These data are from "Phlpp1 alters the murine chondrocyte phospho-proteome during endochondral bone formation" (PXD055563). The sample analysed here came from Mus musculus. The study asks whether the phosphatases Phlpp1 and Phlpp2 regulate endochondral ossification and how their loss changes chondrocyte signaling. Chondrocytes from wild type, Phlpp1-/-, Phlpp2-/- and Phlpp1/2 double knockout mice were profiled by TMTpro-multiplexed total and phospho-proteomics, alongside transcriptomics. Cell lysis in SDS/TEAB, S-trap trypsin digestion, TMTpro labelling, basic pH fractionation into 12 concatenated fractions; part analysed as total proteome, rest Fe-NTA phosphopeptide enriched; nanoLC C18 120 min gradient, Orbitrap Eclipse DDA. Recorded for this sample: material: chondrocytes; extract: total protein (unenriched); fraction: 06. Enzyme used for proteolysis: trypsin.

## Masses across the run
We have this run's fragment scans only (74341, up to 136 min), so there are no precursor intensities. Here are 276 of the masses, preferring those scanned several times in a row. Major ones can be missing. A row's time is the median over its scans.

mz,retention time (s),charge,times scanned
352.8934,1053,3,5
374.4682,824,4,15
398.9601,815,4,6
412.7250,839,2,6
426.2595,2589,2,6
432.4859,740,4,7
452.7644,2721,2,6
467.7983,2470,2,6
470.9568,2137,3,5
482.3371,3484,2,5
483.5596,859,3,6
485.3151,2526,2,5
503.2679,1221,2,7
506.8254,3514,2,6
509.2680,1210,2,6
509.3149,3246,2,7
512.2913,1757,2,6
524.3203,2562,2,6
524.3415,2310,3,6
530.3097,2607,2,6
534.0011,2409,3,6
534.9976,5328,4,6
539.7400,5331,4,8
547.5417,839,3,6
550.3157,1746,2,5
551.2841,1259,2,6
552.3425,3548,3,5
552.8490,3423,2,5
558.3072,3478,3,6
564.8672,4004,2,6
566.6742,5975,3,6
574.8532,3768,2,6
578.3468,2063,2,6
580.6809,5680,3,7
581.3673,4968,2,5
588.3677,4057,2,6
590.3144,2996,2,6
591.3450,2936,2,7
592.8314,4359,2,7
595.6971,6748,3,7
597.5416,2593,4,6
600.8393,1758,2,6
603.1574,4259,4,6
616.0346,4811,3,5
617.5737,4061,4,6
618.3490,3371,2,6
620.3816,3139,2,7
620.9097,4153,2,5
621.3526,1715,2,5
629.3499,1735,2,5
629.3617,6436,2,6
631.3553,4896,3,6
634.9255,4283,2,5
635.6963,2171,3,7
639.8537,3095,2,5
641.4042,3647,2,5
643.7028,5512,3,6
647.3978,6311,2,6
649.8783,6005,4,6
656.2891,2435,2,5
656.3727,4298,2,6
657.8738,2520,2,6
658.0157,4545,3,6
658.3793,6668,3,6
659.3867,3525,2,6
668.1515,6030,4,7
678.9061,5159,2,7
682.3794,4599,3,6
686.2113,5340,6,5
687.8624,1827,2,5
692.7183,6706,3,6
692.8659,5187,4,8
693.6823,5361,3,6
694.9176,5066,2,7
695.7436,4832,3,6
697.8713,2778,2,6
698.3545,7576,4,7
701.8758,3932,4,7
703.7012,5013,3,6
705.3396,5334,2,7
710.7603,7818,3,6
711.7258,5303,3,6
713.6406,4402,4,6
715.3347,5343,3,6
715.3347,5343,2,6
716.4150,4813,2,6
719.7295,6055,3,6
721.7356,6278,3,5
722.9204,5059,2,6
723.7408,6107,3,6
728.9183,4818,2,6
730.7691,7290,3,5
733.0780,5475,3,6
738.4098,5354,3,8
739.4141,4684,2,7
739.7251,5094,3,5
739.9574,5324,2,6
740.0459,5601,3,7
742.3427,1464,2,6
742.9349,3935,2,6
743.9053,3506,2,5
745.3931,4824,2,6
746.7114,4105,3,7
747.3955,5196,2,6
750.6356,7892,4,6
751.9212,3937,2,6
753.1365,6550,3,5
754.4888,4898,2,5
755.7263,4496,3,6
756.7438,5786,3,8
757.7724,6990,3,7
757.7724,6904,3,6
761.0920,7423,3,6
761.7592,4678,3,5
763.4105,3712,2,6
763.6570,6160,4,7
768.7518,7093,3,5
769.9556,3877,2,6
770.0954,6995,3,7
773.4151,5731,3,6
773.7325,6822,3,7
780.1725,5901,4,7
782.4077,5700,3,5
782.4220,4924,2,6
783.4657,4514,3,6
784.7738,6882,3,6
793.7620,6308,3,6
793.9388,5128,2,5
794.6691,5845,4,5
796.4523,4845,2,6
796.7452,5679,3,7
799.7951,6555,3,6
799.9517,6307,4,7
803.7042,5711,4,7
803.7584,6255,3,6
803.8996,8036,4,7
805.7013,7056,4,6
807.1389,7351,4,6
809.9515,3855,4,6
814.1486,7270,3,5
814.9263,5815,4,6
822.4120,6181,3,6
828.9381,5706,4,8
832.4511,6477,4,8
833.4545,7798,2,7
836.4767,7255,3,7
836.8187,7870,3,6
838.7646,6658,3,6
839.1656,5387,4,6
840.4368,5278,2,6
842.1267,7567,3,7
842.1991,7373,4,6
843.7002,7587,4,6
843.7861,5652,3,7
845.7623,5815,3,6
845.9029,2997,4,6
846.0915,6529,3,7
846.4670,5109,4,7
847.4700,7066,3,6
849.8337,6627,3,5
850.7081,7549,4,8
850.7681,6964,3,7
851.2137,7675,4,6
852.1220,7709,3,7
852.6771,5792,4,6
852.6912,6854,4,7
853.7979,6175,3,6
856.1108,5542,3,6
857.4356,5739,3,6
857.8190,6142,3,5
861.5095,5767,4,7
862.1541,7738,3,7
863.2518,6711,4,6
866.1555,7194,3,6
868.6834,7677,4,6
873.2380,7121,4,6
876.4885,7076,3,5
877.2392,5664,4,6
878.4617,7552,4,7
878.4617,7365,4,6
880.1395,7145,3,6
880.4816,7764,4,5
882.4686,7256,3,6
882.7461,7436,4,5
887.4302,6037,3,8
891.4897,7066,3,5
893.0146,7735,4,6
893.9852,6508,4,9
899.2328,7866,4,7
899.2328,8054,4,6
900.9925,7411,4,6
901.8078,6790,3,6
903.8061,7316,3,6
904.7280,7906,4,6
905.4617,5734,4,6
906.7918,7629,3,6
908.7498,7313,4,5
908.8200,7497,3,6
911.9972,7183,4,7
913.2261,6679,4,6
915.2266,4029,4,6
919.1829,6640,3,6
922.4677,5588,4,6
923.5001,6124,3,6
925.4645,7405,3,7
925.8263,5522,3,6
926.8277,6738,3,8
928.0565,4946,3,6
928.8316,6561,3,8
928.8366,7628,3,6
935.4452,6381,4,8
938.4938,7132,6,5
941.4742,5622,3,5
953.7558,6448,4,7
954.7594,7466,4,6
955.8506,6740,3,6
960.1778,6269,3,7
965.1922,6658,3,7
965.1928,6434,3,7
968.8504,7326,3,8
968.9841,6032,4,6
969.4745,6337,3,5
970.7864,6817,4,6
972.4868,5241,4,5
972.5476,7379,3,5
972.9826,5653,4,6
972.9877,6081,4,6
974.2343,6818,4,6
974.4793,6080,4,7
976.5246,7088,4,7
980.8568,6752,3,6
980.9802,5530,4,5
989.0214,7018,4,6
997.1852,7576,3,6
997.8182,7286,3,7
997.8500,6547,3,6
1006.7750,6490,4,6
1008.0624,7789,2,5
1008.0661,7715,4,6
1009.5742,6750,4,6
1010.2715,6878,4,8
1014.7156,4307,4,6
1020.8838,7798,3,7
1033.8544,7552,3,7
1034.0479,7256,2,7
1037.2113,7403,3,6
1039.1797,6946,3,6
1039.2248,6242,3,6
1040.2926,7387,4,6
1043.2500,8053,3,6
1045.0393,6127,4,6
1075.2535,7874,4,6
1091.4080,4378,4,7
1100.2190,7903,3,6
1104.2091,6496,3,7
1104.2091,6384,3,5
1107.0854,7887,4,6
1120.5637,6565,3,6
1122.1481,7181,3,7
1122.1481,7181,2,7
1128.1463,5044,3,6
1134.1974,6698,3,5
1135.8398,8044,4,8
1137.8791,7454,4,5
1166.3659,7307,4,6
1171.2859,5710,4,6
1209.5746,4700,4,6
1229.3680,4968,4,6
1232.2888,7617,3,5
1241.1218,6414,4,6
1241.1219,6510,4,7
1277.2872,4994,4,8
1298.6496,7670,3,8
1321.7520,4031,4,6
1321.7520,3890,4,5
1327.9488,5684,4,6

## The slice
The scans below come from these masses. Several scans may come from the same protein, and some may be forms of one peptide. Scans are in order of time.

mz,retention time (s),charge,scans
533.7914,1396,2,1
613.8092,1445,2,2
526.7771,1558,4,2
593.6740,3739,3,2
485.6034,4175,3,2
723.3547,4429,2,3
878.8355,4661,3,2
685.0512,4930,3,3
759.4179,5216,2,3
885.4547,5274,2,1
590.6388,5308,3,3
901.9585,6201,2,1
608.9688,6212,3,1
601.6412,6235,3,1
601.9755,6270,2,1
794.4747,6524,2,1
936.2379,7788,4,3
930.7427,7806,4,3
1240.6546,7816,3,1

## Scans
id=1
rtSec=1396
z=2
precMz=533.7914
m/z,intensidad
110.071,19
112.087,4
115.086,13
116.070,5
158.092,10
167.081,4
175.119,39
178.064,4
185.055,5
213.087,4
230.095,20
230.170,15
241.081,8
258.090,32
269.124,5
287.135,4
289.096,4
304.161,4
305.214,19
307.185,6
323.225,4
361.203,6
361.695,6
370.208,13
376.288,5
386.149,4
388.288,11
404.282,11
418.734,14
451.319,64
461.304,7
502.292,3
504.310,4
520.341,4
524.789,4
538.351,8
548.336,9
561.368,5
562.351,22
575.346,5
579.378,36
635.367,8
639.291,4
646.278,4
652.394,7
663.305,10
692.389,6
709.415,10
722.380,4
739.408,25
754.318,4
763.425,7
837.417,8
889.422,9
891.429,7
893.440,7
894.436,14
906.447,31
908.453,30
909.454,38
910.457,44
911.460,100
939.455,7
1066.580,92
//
Likeliest peptide: (tmtpro)-VGSSQER
Chance of being right: 85%
Lower-ranked matches: another sequence or form (prob. 15%)
Peak labels:
175.119: y1
304.161: y2
663.305: y6
404.282: b1
461.304: b2
548.336: b3
635.367: b4
763.425: b5
158.092: y1-NH3
287.135: y2-NH3
646.278: y6-NH3
376.288: a1
520.341: a3
524.789: p-H2O 2+
1066.580: p
112.087: imm. R-NH3
305.214: intact tag

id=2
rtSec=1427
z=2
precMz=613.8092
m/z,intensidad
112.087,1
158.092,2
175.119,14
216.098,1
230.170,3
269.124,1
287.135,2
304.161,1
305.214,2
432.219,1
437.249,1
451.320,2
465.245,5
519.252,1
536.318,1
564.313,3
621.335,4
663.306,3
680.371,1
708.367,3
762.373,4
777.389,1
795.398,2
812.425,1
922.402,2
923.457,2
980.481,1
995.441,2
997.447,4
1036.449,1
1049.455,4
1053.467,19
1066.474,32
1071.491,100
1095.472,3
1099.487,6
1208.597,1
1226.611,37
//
Relative to scan 1, the neutral mass is about 160.04 Da heavier. Recurring here: scan 1's y1, y2 and y6. Moved by the same mass: scan 1's b1 to 564.313 (b2 here), b2 to 621.335 (b3 here), b3 to 708.367 (b4 here), b4 to 795.398 (b5 here), b5 to 923.457 (b6 here).
Likeliest peptide: (tmtpro)-C(cam)VGSSQER
Chance of being right: 99%
Peak labels:
175.119: y1
304.161: y2
432.219: y3
519.252: y4
663.306: y6
762.373: y7
465.245: b1
564.313: b2
621.335: b3
708.367: b4
795.398: b5
923.457: b6
158.092: y1-NH3
287.135: y2-NH3
777.389: b5-H2O
437.249: a1
536.318: a2
680.371: a4
1226.611: p
112.087: imm. R-NH3
305.214: intact tag

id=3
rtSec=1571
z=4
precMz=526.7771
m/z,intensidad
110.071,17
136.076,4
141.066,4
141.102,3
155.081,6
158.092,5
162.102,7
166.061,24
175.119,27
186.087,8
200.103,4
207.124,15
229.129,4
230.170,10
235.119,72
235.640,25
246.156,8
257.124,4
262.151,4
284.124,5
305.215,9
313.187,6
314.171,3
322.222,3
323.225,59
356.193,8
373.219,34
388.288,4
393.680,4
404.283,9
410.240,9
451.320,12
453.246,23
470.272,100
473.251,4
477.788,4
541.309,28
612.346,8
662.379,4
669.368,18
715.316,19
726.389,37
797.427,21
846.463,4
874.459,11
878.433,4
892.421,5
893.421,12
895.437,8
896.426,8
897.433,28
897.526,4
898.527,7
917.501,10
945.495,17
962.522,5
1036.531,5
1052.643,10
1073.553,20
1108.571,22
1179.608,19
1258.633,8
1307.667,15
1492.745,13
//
Likeliest peptide: (tmtpro)-PHPGEGASAAQAGGAAPPTR
Chance of being right: 99%
Peak labels:
175.119: y1
373.219: y3
470.272: y4
235.640: y4 2+
541.309: y5
612.346: y6
669.368: y7
726.389: y8
797.427: y9
1108.571: b9
1179.608: b10
1307.667: b11
1492.745: b14
158.092: y1-NH3
356.193: y3-NH3
453.246: y4-NH3
262.151: y5-H2O 2+
155.081: internal PG
186.087: internal AGG
200.103: internal AQ
207.124: internal HP-CO
235.119: internal HP
257.124: internal QAG
284.124: internal PGE
110.071: imm. H
305.215: intact tag

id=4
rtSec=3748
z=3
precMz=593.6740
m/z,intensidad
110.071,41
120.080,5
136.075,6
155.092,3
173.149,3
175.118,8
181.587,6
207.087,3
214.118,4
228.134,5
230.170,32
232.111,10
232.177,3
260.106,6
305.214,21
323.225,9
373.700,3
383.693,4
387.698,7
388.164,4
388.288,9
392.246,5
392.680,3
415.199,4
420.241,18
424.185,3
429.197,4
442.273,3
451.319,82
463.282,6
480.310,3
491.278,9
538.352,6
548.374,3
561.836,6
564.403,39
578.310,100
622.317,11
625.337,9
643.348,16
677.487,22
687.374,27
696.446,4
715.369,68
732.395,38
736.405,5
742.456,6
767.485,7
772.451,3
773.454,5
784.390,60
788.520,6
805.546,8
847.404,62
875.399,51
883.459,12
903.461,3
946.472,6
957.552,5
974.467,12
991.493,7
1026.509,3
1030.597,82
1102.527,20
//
Likeliest peptide: (tmtpro)-SADHC(cam)VQLIK(tmtpro)
Chance of being right: 99%
Peak labels:
451.319: y1
564.403: y2
677.487: y3
805.546: y4
392.246: b1
463.282: b2
578.310: b3
715.369: b4
875.399: b5
974.467: b6
1102.527: b7
788.520: y4-NH3
429.197: b5-H2O 2+
687.374: a4
847.404: a5
946.472: a6
228.134: internal VQ
232.111: internal C(cam)V-CO
260.106: internal C(cam)V
388.164: internal C(cam)VQ
110.071: imm. H
305.214: intact tag

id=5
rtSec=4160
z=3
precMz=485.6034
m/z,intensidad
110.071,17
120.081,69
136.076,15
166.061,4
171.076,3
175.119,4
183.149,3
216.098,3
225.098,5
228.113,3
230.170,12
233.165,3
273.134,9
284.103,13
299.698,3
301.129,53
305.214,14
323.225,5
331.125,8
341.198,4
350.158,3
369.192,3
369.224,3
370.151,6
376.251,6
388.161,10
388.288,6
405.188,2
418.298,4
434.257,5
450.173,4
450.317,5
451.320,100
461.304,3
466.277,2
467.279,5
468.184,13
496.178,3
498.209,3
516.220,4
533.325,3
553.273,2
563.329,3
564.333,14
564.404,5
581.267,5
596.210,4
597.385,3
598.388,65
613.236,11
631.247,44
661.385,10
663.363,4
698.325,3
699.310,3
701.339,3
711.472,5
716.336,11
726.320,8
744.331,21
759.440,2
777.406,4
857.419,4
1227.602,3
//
Likeliest peptide: YHSQDLLFK(tmtpro)
Chance of being right: 99%
Peak labels:
451.320: y1
598.388: y2
299.698: y2 2+
711.472: y3
301.129: b2
388.161: b3
516.220: b4
631.247: b5
744.331: b6
857.419: b7
370.151: b3-H2O
498.209: b4-H2O
613.236: b5-H2O
726.320: b6-H2O
273.134: a2
716.336: a6
216.098: internal SQ
225.098: internal HS
331.125: internal SQD
468.184: internal HSQD
110.071: imm. H
120.081: imm. F
136.076: imm. Y
305.214: intact tag

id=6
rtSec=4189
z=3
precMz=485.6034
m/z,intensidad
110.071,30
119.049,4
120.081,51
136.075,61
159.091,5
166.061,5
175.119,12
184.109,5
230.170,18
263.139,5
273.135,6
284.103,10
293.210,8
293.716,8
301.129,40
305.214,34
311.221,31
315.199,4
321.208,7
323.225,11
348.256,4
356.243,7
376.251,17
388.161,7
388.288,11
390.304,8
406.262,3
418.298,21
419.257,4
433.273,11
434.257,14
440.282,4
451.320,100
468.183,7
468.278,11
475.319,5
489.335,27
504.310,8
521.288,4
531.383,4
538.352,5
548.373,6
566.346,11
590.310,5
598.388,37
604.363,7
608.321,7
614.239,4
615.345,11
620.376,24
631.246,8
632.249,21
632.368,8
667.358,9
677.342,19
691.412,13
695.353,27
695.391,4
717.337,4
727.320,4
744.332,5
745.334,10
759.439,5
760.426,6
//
Same precursor as scan 5 and at about the same time. Shared peaks include scan 5's b2, b3, b5, b6, y1 and y2.
Likeliest peptide: YHSQDLLFK(tmtpro)
Chance of being right: 99%
Peak labels:
451.320: y1
598.388: y2
356.243: y3 2+
301.129: b2
388.161: b3
631.246: b5
744.332: b6
273.135: a2
468.183: internal HSQD
110.071: imm. H
120.081: imm. F
136.075: imm. Y
305.214: intact tag

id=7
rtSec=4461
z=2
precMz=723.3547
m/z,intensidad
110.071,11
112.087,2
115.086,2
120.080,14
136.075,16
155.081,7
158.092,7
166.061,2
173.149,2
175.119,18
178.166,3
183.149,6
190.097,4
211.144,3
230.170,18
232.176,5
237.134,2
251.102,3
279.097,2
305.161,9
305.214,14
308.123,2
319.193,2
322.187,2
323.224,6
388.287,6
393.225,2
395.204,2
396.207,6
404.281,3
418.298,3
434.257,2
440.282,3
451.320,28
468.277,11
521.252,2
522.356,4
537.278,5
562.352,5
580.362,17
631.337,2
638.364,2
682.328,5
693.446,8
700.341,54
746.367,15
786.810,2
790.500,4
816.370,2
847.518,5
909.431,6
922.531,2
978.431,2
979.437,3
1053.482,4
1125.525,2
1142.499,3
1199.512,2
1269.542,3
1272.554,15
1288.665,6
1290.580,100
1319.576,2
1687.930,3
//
Likeliest peptide: (tmtpro)-YYDYSGAFR
Chance of being right: 99%
Peak labels:
175.119: y1
322.187: y2
393.225: y3
537.278: y5
700.341: y6
978.431: y8
468.277: b1
631.337: b2
746.367: b3
909.431: b4
1053.482: b6
158.092: y1-NH3
305.161: y2-NH3
682.328: y6-H2O
440.282: a1
308.123: internal YSG
112.087: imm. R-NH3
120.080: imm. F
136.075: imm. Y
305.214: intact tag
979.437: y8 isotope

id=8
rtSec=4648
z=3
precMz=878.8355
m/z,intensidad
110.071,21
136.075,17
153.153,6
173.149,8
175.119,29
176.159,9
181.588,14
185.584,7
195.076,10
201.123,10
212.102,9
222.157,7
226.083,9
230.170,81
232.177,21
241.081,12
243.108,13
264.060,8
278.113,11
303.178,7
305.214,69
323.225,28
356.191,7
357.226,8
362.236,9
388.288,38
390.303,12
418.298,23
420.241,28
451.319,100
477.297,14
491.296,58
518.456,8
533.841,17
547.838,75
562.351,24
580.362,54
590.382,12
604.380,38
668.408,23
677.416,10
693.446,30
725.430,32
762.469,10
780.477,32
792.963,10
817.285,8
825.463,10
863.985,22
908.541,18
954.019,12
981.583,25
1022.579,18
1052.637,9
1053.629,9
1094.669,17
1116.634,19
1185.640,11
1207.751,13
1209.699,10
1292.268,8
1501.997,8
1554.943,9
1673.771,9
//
Likeliest peptide: (tmtpro)-DK(tmtpro)EILQNYNQSLEK(tmtpro)
Chance of being right: 99%
Peak labels:
451.319: y1
580.362: y2
693.446: y3
780.477: y4
908.541: y5
1022.579: y6
1185.640: y7
420.241: b1
981.583: b3
491.296: b3 2+
1094.669: b4
547.838: b4 2+
1207.751: b5
604.380: b5 2+
668.408: b6 2+
725.430: b7 2+
863.985: b9 2+
562.351: y2-H2O
762.469: y4-H2O
201.123: internal SL
243.108: internal QN
278.113: internal NY
356.191: internal LQN
136.075: imm. Y
305.214: intact tag

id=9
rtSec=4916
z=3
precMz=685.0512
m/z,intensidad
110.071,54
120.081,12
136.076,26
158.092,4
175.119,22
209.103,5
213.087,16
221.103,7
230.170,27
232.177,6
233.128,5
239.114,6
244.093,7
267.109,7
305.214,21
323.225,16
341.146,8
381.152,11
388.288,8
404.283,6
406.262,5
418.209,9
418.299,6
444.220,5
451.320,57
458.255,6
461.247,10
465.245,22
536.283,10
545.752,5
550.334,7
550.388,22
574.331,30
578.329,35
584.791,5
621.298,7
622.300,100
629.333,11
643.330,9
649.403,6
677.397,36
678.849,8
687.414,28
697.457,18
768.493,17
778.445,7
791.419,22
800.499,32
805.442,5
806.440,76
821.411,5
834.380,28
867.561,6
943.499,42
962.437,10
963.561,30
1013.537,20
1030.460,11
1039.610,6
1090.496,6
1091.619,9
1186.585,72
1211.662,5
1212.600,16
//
Likeliest peptide: (tmtpro)-C(cam)LVEHAGDVAFVK(tmtpro)
Chance of being right: 99%
Peak labels:
451.320: y1
550.388: y2
697.457: y3
768.493: y4
867.561: y5
1039.610: y7
465.245: b1
578.329: b2
677.397: b3
806.440: b4
943.499: b5
536.283: b7 2+
1186.585: b8
643.330: b9 2+
678.849: b10 2+
584.791: b8-H2O 2+
550.334: a2
649.403: a3
778.445: a4
209.103: internal HA
239.114: internal EH-CO
244.093: internal AGD
267.109: internal EH
381.152: internal HAGD
110.071: imm. H
120.081: imm. F
305.214: intact tag

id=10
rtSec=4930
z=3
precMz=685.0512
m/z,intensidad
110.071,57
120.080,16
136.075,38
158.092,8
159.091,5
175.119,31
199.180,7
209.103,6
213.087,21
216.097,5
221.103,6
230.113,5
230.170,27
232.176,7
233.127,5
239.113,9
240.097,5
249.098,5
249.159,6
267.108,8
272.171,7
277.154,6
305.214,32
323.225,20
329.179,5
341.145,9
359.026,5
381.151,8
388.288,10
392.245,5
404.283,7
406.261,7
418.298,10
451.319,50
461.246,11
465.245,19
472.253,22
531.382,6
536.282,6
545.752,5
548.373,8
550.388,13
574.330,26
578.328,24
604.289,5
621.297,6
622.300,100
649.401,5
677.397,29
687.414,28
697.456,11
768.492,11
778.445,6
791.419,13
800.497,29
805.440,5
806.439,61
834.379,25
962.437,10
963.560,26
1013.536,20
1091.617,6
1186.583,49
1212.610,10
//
The same precursor as scan 9 and at about the same time. Shared peaks include scan 9's b3, b4, b7 2+, b8, y1, y2, y3 and y4.
Likeliest peptide: (tmtpro)-C(cam)LVEHAGDVAFVK(tmtpro)
Chance of being right: 99%
Peak labels:
451.319: y1
550.388: y2
697.456: y3
768.492: y4
465.245: b1
578.328: b2
677.397: b3
806.439: b4
472.253: b5 2+
536.282: b7 2+
1186.583: b8
649.401: a3
778.445: a4
381.151: internal HAGD
110.071: imm. H
120.080: imm. F
305.214: intact tag

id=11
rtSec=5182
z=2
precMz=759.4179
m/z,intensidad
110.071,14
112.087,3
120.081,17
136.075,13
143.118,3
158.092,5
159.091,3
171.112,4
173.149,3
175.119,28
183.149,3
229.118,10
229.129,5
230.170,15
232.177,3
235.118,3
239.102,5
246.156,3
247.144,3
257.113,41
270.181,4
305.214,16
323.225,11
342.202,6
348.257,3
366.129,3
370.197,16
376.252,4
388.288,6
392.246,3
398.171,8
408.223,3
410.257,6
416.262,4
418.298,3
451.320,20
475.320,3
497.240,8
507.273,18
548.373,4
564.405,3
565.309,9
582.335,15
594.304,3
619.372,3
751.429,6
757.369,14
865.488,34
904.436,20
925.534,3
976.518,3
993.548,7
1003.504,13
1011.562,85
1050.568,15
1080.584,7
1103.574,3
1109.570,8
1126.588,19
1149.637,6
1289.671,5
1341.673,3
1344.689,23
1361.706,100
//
Likeliest peptide: (tmtpro)-SN(deam)SYFVVAVAR
Chance of being right: 99%
Peak labels:
175.119: y1
246.156: y2
416.262: y4
1011.562: y9
1126.588: y10
392.246: b1
507.273: b2
594.304: b3
757.369: b4
904.436: b5
1003.504: b6
158.092: y1-NH3
229.129: y2-NH3
993.548: y9-H2O
1109.570: y10-NH3
270.181: internal VVA
366.129: internal N(deam)SY
398.171: internal SYF
497.240: internal SYFV
112.087: imm. R-NH3
120.081: imm. F
136.075: imm. Y
305.214: intact tag

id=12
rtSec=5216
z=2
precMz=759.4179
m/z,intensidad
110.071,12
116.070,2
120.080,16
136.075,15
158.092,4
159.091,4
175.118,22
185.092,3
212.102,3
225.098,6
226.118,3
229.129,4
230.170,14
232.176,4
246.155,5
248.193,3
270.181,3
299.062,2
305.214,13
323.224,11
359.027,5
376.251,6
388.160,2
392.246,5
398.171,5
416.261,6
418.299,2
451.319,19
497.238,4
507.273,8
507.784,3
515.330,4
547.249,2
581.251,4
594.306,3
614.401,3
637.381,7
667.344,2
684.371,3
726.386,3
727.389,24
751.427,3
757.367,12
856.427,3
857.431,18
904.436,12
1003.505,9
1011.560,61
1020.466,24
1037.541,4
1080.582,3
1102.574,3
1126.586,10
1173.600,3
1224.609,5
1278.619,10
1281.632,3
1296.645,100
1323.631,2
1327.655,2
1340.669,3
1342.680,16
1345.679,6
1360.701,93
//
Same precursor as scan 11. Recurring here: that scan's b4, b5, b6, y1, y2, y4, y9 and y10.
Likeliest peptide: (tmtpro)-SN(deam)SYFVVAVAR
Chance of being right: 99%
Peak labels:
175.118: y1
246.155: y2
416.261: y4
515.330: y5
614.401: y6
1011.560: y9
1126.586: y10
392.246: b1
507.273: b2
594.306: b3
757.367: b4
904.436: b5
1003.505: b6
1102.574: b7
1173.600: b8
158.092: y1-NH3
229.129: y2-NH3
270.181: internal VVA
398.171: internal SYF
497.238: internal SYFV
120.080: imm. F
136.075: imm. Y
305.214: intact tag

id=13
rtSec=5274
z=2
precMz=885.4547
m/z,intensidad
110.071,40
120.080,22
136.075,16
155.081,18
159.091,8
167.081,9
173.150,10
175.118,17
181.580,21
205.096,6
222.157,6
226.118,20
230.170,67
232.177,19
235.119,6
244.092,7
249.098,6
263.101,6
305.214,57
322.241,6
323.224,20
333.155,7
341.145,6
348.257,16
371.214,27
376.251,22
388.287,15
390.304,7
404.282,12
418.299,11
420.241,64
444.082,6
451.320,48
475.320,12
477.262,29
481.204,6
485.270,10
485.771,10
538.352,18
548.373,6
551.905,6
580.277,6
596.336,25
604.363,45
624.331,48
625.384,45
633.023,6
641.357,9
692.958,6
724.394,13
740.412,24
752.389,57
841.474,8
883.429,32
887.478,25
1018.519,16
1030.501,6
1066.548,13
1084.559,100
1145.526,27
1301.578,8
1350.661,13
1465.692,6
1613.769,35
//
Likeliest peptide: (tmtpro)-N(deam)GFQMFDSSK(tmtpro)
Chance of being right: 99%
Peak labels:
451.320: y1
538.352: y2
625.384: y3
740.412: y4
887.478: y5
1018.519: y6
1350.661: y9
420.241: b1
477.262: b2
624.331: b3
752.389: b4
883.429: b5
1030.501: b6
1145.526: b7
1301.578: b9-H2O
596.336: a3
724.394: a4
333.155: internal GFQ
120.080: imm. F
305.214: intact tag

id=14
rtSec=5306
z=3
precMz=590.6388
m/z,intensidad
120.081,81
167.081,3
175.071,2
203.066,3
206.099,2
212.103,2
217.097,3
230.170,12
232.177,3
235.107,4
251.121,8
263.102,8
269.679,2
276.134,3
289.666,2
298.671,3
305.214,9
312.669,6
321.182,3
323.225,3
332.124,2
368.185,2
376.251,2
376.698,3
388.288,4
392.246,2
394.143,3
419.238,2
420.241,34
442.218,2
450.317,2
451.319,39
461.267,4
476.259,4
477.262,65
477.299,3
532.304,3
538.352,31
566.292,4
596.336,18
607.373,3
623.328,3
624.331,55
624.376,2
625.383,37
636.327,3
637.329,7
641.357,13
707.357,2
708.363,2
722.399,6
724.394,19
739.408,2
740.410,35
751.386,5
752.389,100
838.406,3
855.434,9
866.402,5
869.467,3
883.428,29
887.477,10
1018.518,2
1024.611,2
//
The same neutral mass as scan 13, in a different charge state. Shared peaks include scan 13's b4, b5, y1, y2, y3, y4, y5 and y6.
Likeliest peptide: (tmtpro)-N(deam)GFQMFDSSK(tmtpro)
Chance of being right: 99%
Peak labels:
451.319: y1
538.352: y2
269.679: y2 2+
625.383: y3
740.410: y4
887.477: y5
1018.518: y6
420.241: b1
477.262: b2
624.331: b3
752.389: b4
883.428: b5
607.373: y3-H2O
722.399: y4-H2O
869.467: y5-H2O
866.402: b5-NH3
392.246: a1
596.336: a3
724.394: a4
855.434: a5
175.071: internal SS
203.066: internal DS
235.107: internal FD-CO
263.102: internal FD
276.134: internal FQ
394.143: internal MFD
120.081: imm. F
305.214: intact tag

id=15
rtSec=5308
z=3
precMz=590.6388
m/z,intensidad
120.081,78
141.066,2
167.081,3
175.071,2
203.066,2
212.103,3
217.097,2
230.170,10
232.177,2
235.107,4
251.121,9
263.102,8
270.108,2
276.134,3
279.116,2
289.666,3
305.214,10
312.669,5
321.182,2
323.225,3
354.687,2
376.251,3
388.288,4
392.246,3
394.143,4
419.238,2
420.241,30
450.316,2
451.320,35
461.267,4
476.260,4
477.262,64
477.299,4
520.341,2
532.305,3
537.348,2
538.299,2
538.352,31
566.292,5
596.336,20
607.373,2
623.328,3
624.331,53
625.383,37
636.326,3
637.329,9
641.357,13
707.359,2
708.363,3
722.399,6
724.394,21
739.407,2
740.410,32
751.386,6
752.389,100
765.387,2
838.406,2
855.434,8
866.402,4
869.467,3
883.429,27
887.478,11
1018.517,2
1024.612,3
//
The same precursor as scan 14 and at about the same time. Recurring here: scan 14's b4, b5, y1, y2, y3, y4, y5 and y6.
Likeliest peptide: (tmtpro)-N(deam)GFQMFDSSK(tmtpro)
Chance of being right: 99%
Peak labels:
451.320: y1
538.352: y2
625.383: y3
740.410: y4
887.478: y5
1018.517: y6
420.241: b1
477.262: b2
624.331: b3
752.389: b4
883.429: b5
520.341: y2-H2O
607.373: y3-H2O
722.399: y4-H2O
869.467: y5-H2O
866.402: b5-NH3
392.246: a1
596.336: a3
724.394: a4
855.434: a5
175.071: internal SS
203.066: internal DS
235.107: internal FD-CO
251.121: internal MF-CO
263.102: internal FD
276.134: internal FQ
279.116: internal MF
394.143: internal MFD
120.081: imm. F
305.214: intact tag

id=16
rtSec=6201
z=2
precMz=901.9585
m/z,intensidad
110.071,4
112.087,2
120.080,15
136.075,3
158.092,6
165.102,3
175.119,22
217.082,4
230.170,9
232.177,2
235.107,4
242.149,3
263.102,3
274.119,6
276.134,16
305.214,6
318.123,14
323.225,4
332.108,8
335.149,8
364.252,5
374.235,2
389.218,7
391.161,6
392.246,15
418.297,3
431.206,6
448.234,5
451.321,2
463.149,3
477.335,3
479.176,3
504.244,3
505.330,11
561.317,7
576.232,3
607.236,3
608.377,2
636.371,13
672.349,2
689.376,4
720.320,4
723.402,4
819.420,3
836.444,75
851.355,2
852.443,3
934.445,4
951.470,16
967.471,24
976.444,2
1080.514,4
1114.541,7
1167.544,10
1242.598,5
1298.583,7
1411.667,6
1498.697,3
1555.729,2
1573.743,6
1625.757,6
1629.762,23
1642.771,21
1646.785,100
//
Likeliest peptide: (tmtpro)-SLMSEDFQLLC(cam)R
Chance of being right: 99%
Peak labels:
175.119: y1
335.149: y2
448.234: y3
561.317: y4
689.376: y5
836.444: y6
951.470: y7
1080.514: y8
1167.544: y9
1298.583: y10
1411.667: y11
392.246: b1
505.330: b2
636.371: b3
723.402: b4
852.443: b5
967.471: b6
1114.541: b7
1242.598: b8
158.092: y1-NH3
318.123: y2-NH3
431.206: y3-NH3
672.349: y5-NH3
819.420: y6-NH3
934.445: y7-NH3
364.252: a1
477.335: a2
608.377: a3
217.082: internal SE
235.107: internal DF-CO
242.149: internal QL
263.102: internal DF
276.134: internal FQ
332.108: internal SED
389.218: internal FQL
391.161: internal DFQ
463.149: internal MSED
479.176: internal SEDF
504.244: internal DFQL
112.087: imm. R-NH3
120.080: imm. F
305.214: intact tag

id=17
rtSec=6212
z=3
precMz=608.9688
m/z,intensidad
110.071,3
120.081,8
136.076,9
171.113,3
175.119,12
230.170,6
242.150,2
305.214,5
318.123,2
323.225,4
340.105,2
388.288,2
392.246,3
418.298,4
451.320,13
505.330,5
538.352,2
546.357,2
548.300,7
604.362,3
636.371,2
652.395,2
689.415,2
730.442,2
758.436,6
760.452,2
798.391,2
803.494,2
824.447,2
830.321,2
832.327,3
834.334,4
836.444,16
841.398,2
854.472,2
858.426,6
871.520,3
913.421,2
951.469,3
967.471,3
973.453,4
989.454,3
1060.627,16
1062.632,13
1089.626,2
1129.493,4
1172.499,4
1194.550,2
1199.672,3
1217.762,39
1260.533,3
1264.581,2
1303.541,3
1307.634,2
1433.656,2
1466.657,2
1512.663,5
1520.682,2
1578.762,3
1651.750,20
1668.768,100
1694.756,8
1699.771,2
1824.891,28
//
Against scan 16, this peptide measures about 21.98 Da heavier. Recurring here: that scan's b1, b2, b3, y1 and y6. Moved by the same mass: scan 16's b6 to 989.454, b8 to 1264.581, y7 to 973.453, y11 to 1433.656.
Likeliest peptide: (tmtpro)-SLMSEDFQLLC(cam)R and a sodium ion in place of a proton (+21.982 Da), position not fixed by the fragments
Chance of being right: 90%
Peak labels:
175.119: y1
836.444: y6
973.453: y7
1433.656: y11
392.246: b1
505.330: b2
636.371: b3
989.454: b6
1264.581: b8
318.123: y2-NH3
1172.499: y9-NH3
1303.541: y10-NH3
1824.891: p
120.081: imm. F
305.214: intact tag

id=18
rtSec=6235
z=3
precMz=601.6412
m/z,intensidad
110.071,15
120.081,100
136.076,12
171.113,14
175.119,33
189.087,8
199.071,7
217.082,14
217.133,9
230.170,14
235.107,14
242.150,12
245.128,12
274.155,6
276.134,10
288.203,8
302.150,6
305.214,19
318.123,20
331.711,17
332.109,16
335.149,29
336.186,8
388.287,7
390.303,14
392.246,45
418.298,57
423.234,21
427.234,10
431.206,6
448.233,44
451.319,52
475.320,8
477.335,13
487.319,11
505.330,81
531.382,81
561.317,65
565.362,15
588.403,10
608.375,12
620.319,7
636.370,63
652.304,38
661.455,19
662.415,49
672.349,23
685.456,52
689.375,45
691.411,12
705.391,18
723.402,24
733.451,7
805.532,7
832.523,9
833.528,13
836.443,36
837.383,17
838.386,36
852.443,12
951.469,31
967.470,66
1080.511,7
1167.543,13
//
The same neutral mass as scan 16, at another charge. Recurring here: scan 16's y2, y3, y4, y5, y6, y7, y8 and y9.
Likeliest peptide: (tmtpro)-SLMSEDFQLLC(cam)R
Chance of being right: 99%
Peak labels:
175.119: y1
335.149: y2
448.233: y3
561.317: y4
689.375: y5
836.443: y6
951.469: y7
1080.511: y8
1167.543: y9
392.246: b1
505.330: b2
636.370: b3
723.402: b4
852.443: b5
967.470: b6
318.123: y2-NH3
431.206: y3-NH3
672.349: y5-NH3
487.319: b2-H2O
705.391: b4-H2O
477.335: a2
608.375: a3
189.087: internal SE-CO
199.071: internal SE-H2O
217.082: internal SE
242.150: internal QL
276.134: internal FQ
332.109: internal SED
120.081: imm. F
305.214: intact tag

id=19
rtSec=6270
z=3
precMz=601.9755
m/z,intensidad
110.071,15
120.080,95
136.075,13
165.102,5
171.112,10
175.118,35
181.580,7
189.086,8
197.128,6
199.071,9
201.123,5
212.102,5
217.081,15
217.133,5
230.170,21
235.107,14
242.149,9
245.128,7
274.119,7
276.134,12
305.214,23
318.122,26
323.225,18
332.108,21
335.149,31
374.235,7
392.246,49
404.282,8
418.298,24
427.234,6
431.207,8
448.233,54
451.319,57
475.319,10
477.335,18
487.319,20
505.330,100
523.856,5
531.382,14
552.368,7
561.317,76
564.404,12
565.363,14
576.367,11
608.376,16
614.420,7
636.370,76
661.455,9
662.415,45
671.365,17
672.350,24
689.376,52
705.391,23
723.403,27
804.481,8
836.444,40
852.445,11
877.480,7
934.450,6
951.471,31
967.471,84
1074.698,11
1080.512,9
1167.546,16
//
Likeliest peptide: (tmtpro)-SLMSEDFQLLC(cam)R picked at isotope +1
Chance of being right: 99%
Peak labels:
175.118: y1
335.149: y2
448.233: y3
561.317: y4
689.376: y5
836.444: y6
951.471: y7
1080.512: y8
1167.546: y9
392.246: b1
505.330: b2
636.370: b3
723.403: b4
852.445: b5
967.471: b6
318.122: y2-NH3
431.207: y3-NH3
672.350: y5-NH3
934.450: y7-NH3
487.319: b2-H2O
705.391: b4-H2O
477.335: a2
608.376: a3
189.086: internal SE-CO
199.071: internal SE-H2O
217.081: internal SE
242.149: internal QL
276.134: internal FQ
332.108: internal SED
120.080: imm. F
305.214: intact tag

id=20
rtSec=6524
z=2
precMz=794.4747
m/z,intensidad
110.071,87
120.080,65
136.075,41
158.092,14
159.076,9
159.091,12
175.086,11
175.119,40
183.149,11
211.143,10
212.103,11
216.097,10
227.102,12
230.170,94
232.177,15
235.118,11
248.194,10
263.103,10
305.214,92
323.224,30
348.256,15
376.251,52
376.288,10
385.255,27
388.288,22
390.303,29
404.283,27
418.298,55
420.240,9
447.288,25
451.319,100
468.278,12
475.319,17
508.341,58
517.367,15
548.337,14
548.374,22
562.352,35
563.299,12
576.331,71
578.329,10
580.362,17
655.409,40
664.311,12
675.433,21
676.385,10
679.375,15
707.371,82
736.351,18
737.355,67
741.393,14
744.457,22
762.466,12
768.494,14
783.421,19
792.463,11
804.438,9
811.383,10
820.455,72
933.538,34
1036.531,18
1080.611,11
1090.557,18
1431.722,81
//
Likeliest peptide: (tmtpro)-AAEMLLFGK(tmtpro)
Chance of being right: 99%
Peak labels:
451.319: y1
508.341: y2
655.409: y3
768.494: y4
376.251: b1
447.288: b2
576.331: b3
707.371: b4
820.455: b5
933.538: b6
1080.611: b7
348.256: a1
548.337: a3
679.375: a4
792.463: a5
120.080: imm. F
305.214: intact tag

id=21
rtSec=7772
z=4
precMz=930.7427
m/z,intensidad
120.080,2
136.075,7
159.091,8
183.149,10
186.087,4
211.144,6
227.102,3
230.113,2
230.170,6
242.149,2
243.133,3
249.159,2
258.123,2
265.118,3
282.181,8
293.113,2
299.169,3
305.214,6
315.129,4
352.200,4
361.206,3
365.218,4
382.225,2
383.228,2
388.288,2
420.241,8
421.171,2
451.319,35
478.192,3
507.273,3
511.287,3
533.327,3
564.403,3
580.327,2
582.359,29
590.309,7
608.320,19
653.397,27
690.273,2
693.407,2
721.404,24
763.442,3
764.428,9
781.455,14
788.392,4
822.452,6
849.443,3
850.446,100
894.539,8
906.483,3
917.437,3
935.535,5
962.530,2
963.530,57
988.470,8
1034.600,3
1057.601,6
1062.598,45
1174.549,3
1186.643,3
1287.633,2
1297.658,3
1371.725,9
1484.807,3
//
Likeliest peptide: (tmtpro)-DSTLELVPIATQNYEAWLGQEYLQAMK(tmtpro)
Chance of being right: 99%
Peak labels:
451.319: y1
582.359: y2
653.397: y3
781.455: y4
894.539: y5
1057.601: y6
1186.643: y7
1371.725: y9
1484.807: y10
420.241: b1
507.273: b2
608.320: b3
721.404: b4
850.446: b5
963.530: b6
1062.598: b7
763.442: y4-H2O
764.428: y4-NH3
590.309: b3-H2O
580.327: a3
693.407: a4
822.452: a5
935.535: a6
1034.600: a7
183.149: internal PI-CO
186.087: internal GQ
211.144: internal PI
230.113: internal TQ
242.149: internal LQ
243.133: internal LE
258.123: internal AW
265.118: internal YE-CO
282.181: internal PIA
293.113: internal YE
299.169: internal LGQ
315.129: internal GQE
383.228: internal PIAT
421.171: internal QEY
478.192: internal NYEA
511.287: internal PIATQ
136.075: imm. Y
159.091: imm. W
305.214: intact tag

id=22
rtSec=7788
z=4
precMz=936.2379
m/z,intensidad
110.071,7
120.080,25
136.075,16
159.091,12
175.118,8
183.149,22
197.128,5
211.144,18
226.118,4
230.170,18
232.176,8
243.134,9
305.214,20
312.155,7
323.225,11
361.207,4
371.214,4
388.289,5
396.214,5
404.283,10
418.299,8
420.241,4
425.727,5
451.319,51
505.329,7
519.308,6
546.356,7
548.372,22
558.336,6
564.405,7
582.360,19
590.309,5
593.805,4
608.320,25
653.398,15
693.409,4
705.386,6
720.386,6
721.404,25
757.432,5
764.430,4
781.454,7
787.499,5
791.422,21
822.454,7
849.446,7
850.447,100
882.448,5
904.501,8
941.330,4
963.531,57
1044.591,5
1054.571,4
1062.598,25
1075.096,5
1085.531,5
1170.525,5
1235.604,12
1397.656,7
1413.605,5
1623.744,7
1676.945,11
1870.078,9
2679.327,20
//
Relative to scan 21, the neutral mass is about 21.98 Da heavier. Shared peaks include scan 21's b4, b5, b6, b7, y1, y2, y3 and y4.
Likeliest peptide: (tmtpro)-DSTLELVPIATQNYEAWLGQEYLQAMK(tmtpro) with a sodium ion in place of a proton (+21.982 Da); the site is not settled
Chance of being right: 90%
Peak labels:
451.319: y1
582.360: y2
653.398: y3
781.454: y4
1085.531: y15 2+
1235.604: y18 2+
420.241: b1
608.320: b3
721.404: b4
850.447: b5
963.531: b6
1062.598: b7
764.430: y4-NH3
590.309: b3-H2O
1044.591: b7-H2O
693.409: a4
822.454: a5
183.149: internal PI-CO
197.128: internal VP
211.144: internal PI
243.134: internal LE
136.075: imm. Y
159.091: imm. W
305.214: intact tag

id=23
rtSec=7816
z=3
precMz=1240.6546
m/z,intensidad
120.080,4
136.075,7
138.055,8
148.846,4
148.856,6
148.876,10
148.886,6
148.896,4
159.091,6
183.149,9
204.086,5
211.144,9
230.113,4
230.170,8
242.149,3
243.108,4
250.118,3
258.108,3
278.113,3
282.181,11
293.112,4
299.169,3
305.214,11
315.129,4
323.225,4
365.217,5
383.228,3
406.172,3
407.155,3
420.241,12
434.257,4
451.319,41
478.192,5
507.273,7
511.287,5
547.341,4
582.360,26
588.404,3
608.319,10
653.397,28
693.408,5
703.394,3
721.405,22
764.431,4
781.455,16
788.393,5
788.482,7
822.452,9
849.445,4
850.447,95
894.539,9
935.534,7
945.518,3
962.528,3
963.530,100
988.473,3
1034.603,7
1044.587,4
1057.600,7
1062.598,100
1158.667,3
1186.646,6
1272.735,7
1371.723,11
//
Same neutral mass as scan 21, in a different charge state. The peaks in common include that scan's y1, y2, y3, y4, y5, y6, y7 and y9.
Likeliest peptide: (tmtpro)-DSTLELVPIATQNYEAWLGQEYLQAMK(tmtpro)
Chance of being right: 99%
Peak labels:
451.319: y1
582.360: y2
653.397: y3
781.455: y4
894.539: y5
1057.600: y6
1186.646: y7
1371.723: y9
420.241: b1
507.273: b2
608.319: b3
721.405: b4
850.447: b5
963.530: b6
1062.598: b7
1272.735: b9
764.431: y4-NH3
703.394: b4-H2O
945.518: b6-H2O
1044.587: b7-H2O
693.408: a4
822.452: a5
935.534: a6
1034.603: a7
183.149: internal PI-CO
211.144: internal PI
230.113: internal TQ
242.149: internal LQ
243.108: internal QN
250.118: internal NY-CO
258.108: internal QE
278.113: internal NY
282.181: internal PIA
293.112: internal YE
299.169: internal LGQ
315.129: internal GQE
383.228: internal PIAT
406.172: internal QNY
407.155: internal NYE
478.192: internal NYEA
511.287: internal PIATQ
136.075: imm. Y
159.091: imm. W
305.214: intact tag

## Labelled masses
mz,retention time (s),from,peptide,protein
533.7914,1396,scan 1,(tmtpro)-VGSSQER,Meltf
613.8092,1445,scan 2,(tmtpro)-C(cam)VGSSQER,Meltf
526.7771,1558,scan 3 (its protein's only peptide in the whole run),(tmtpro)-PHPGEGASAAQAGGAAPPTR,Copz2 (rests on one peptide)
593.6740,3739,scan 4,(tmtpro)-SADHC(cam)VQLIK(tmtpro),Meltf
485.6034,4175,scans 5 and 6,YHSQDLLFK(tmtpro),Meltf
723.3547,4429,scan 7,(tmtpro)-YYDYSGAFR,Meltf
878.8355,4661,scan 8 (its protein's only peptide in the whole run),(tmtpro)-DK(tmtpro)EILQNYNQSLEK(tmtpro),Skic3 (rests on one peptide)
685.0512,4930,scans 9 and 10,(tmtpro)-C(cam)LVEHAGDVAFVK(tmtpro),Meltf
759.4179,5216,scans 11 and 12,(tmtpro)-SN(deam)SYFVVAVAR,Meltf
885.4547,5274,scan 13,(tmtpro)-N(deam)GFQMFDSSK(tmtpro),Meltf
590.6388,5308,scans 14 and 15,(tmtpro)-N(deam)GFQMFDSSK(tmtpro),Meltf
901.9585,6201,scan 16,(tmtpro)-SLMSEDFQLLC(cam)R,Meltf
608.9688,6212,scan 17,"(tmtpro)-SLMSEDFQLLC(cam)R, carrying a sodium ion in place of a proton (+21.982 Da) at an undetermined site",Meltf
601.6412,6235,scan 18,(tmtpro)-SLMSEDFQLLC(cam)R,Meltf
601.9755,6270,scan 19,(tmtpro)-SLMSEDFQLLC(cam)R picked at isotope +1,Meltf
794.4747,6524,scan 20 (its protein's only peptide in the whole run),(tmtpro)-AAEMLLFGK(tmtpro),Eci2 (or a close relative) (rests on one peptide)
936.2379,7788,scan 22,(tmtpro)-DSTLELVPIATQNYEAWLGQEYLQAMK(tmtpro) with a sodium ion in place of a proton (+21.982 Da) (unlocalised),Meltf
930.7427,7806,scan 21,(tmtpro)-DSTLELVPIATQNYEAWLGQEYLQAMK(tmtpro),Meltf
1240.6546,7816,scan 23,(tmtpro)-DSTLELVPIATQNYEAWLGQEYLQAMK(tmtpro),Meltf

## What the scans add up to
- Scans 1, 2, 4, 5, 6, 7, 9, 10, 11, 12, 13, 14, 15, 16, 17, 18, 19, 21, 22 and 23: 10 peptides of Melanotransferrin (Meltf, Q9R0R1). These scans cover residues 59-68, 207-215, 247-258, 327-353, 448-458, 545-552, 562-574 and 656-674 of its 738 residues.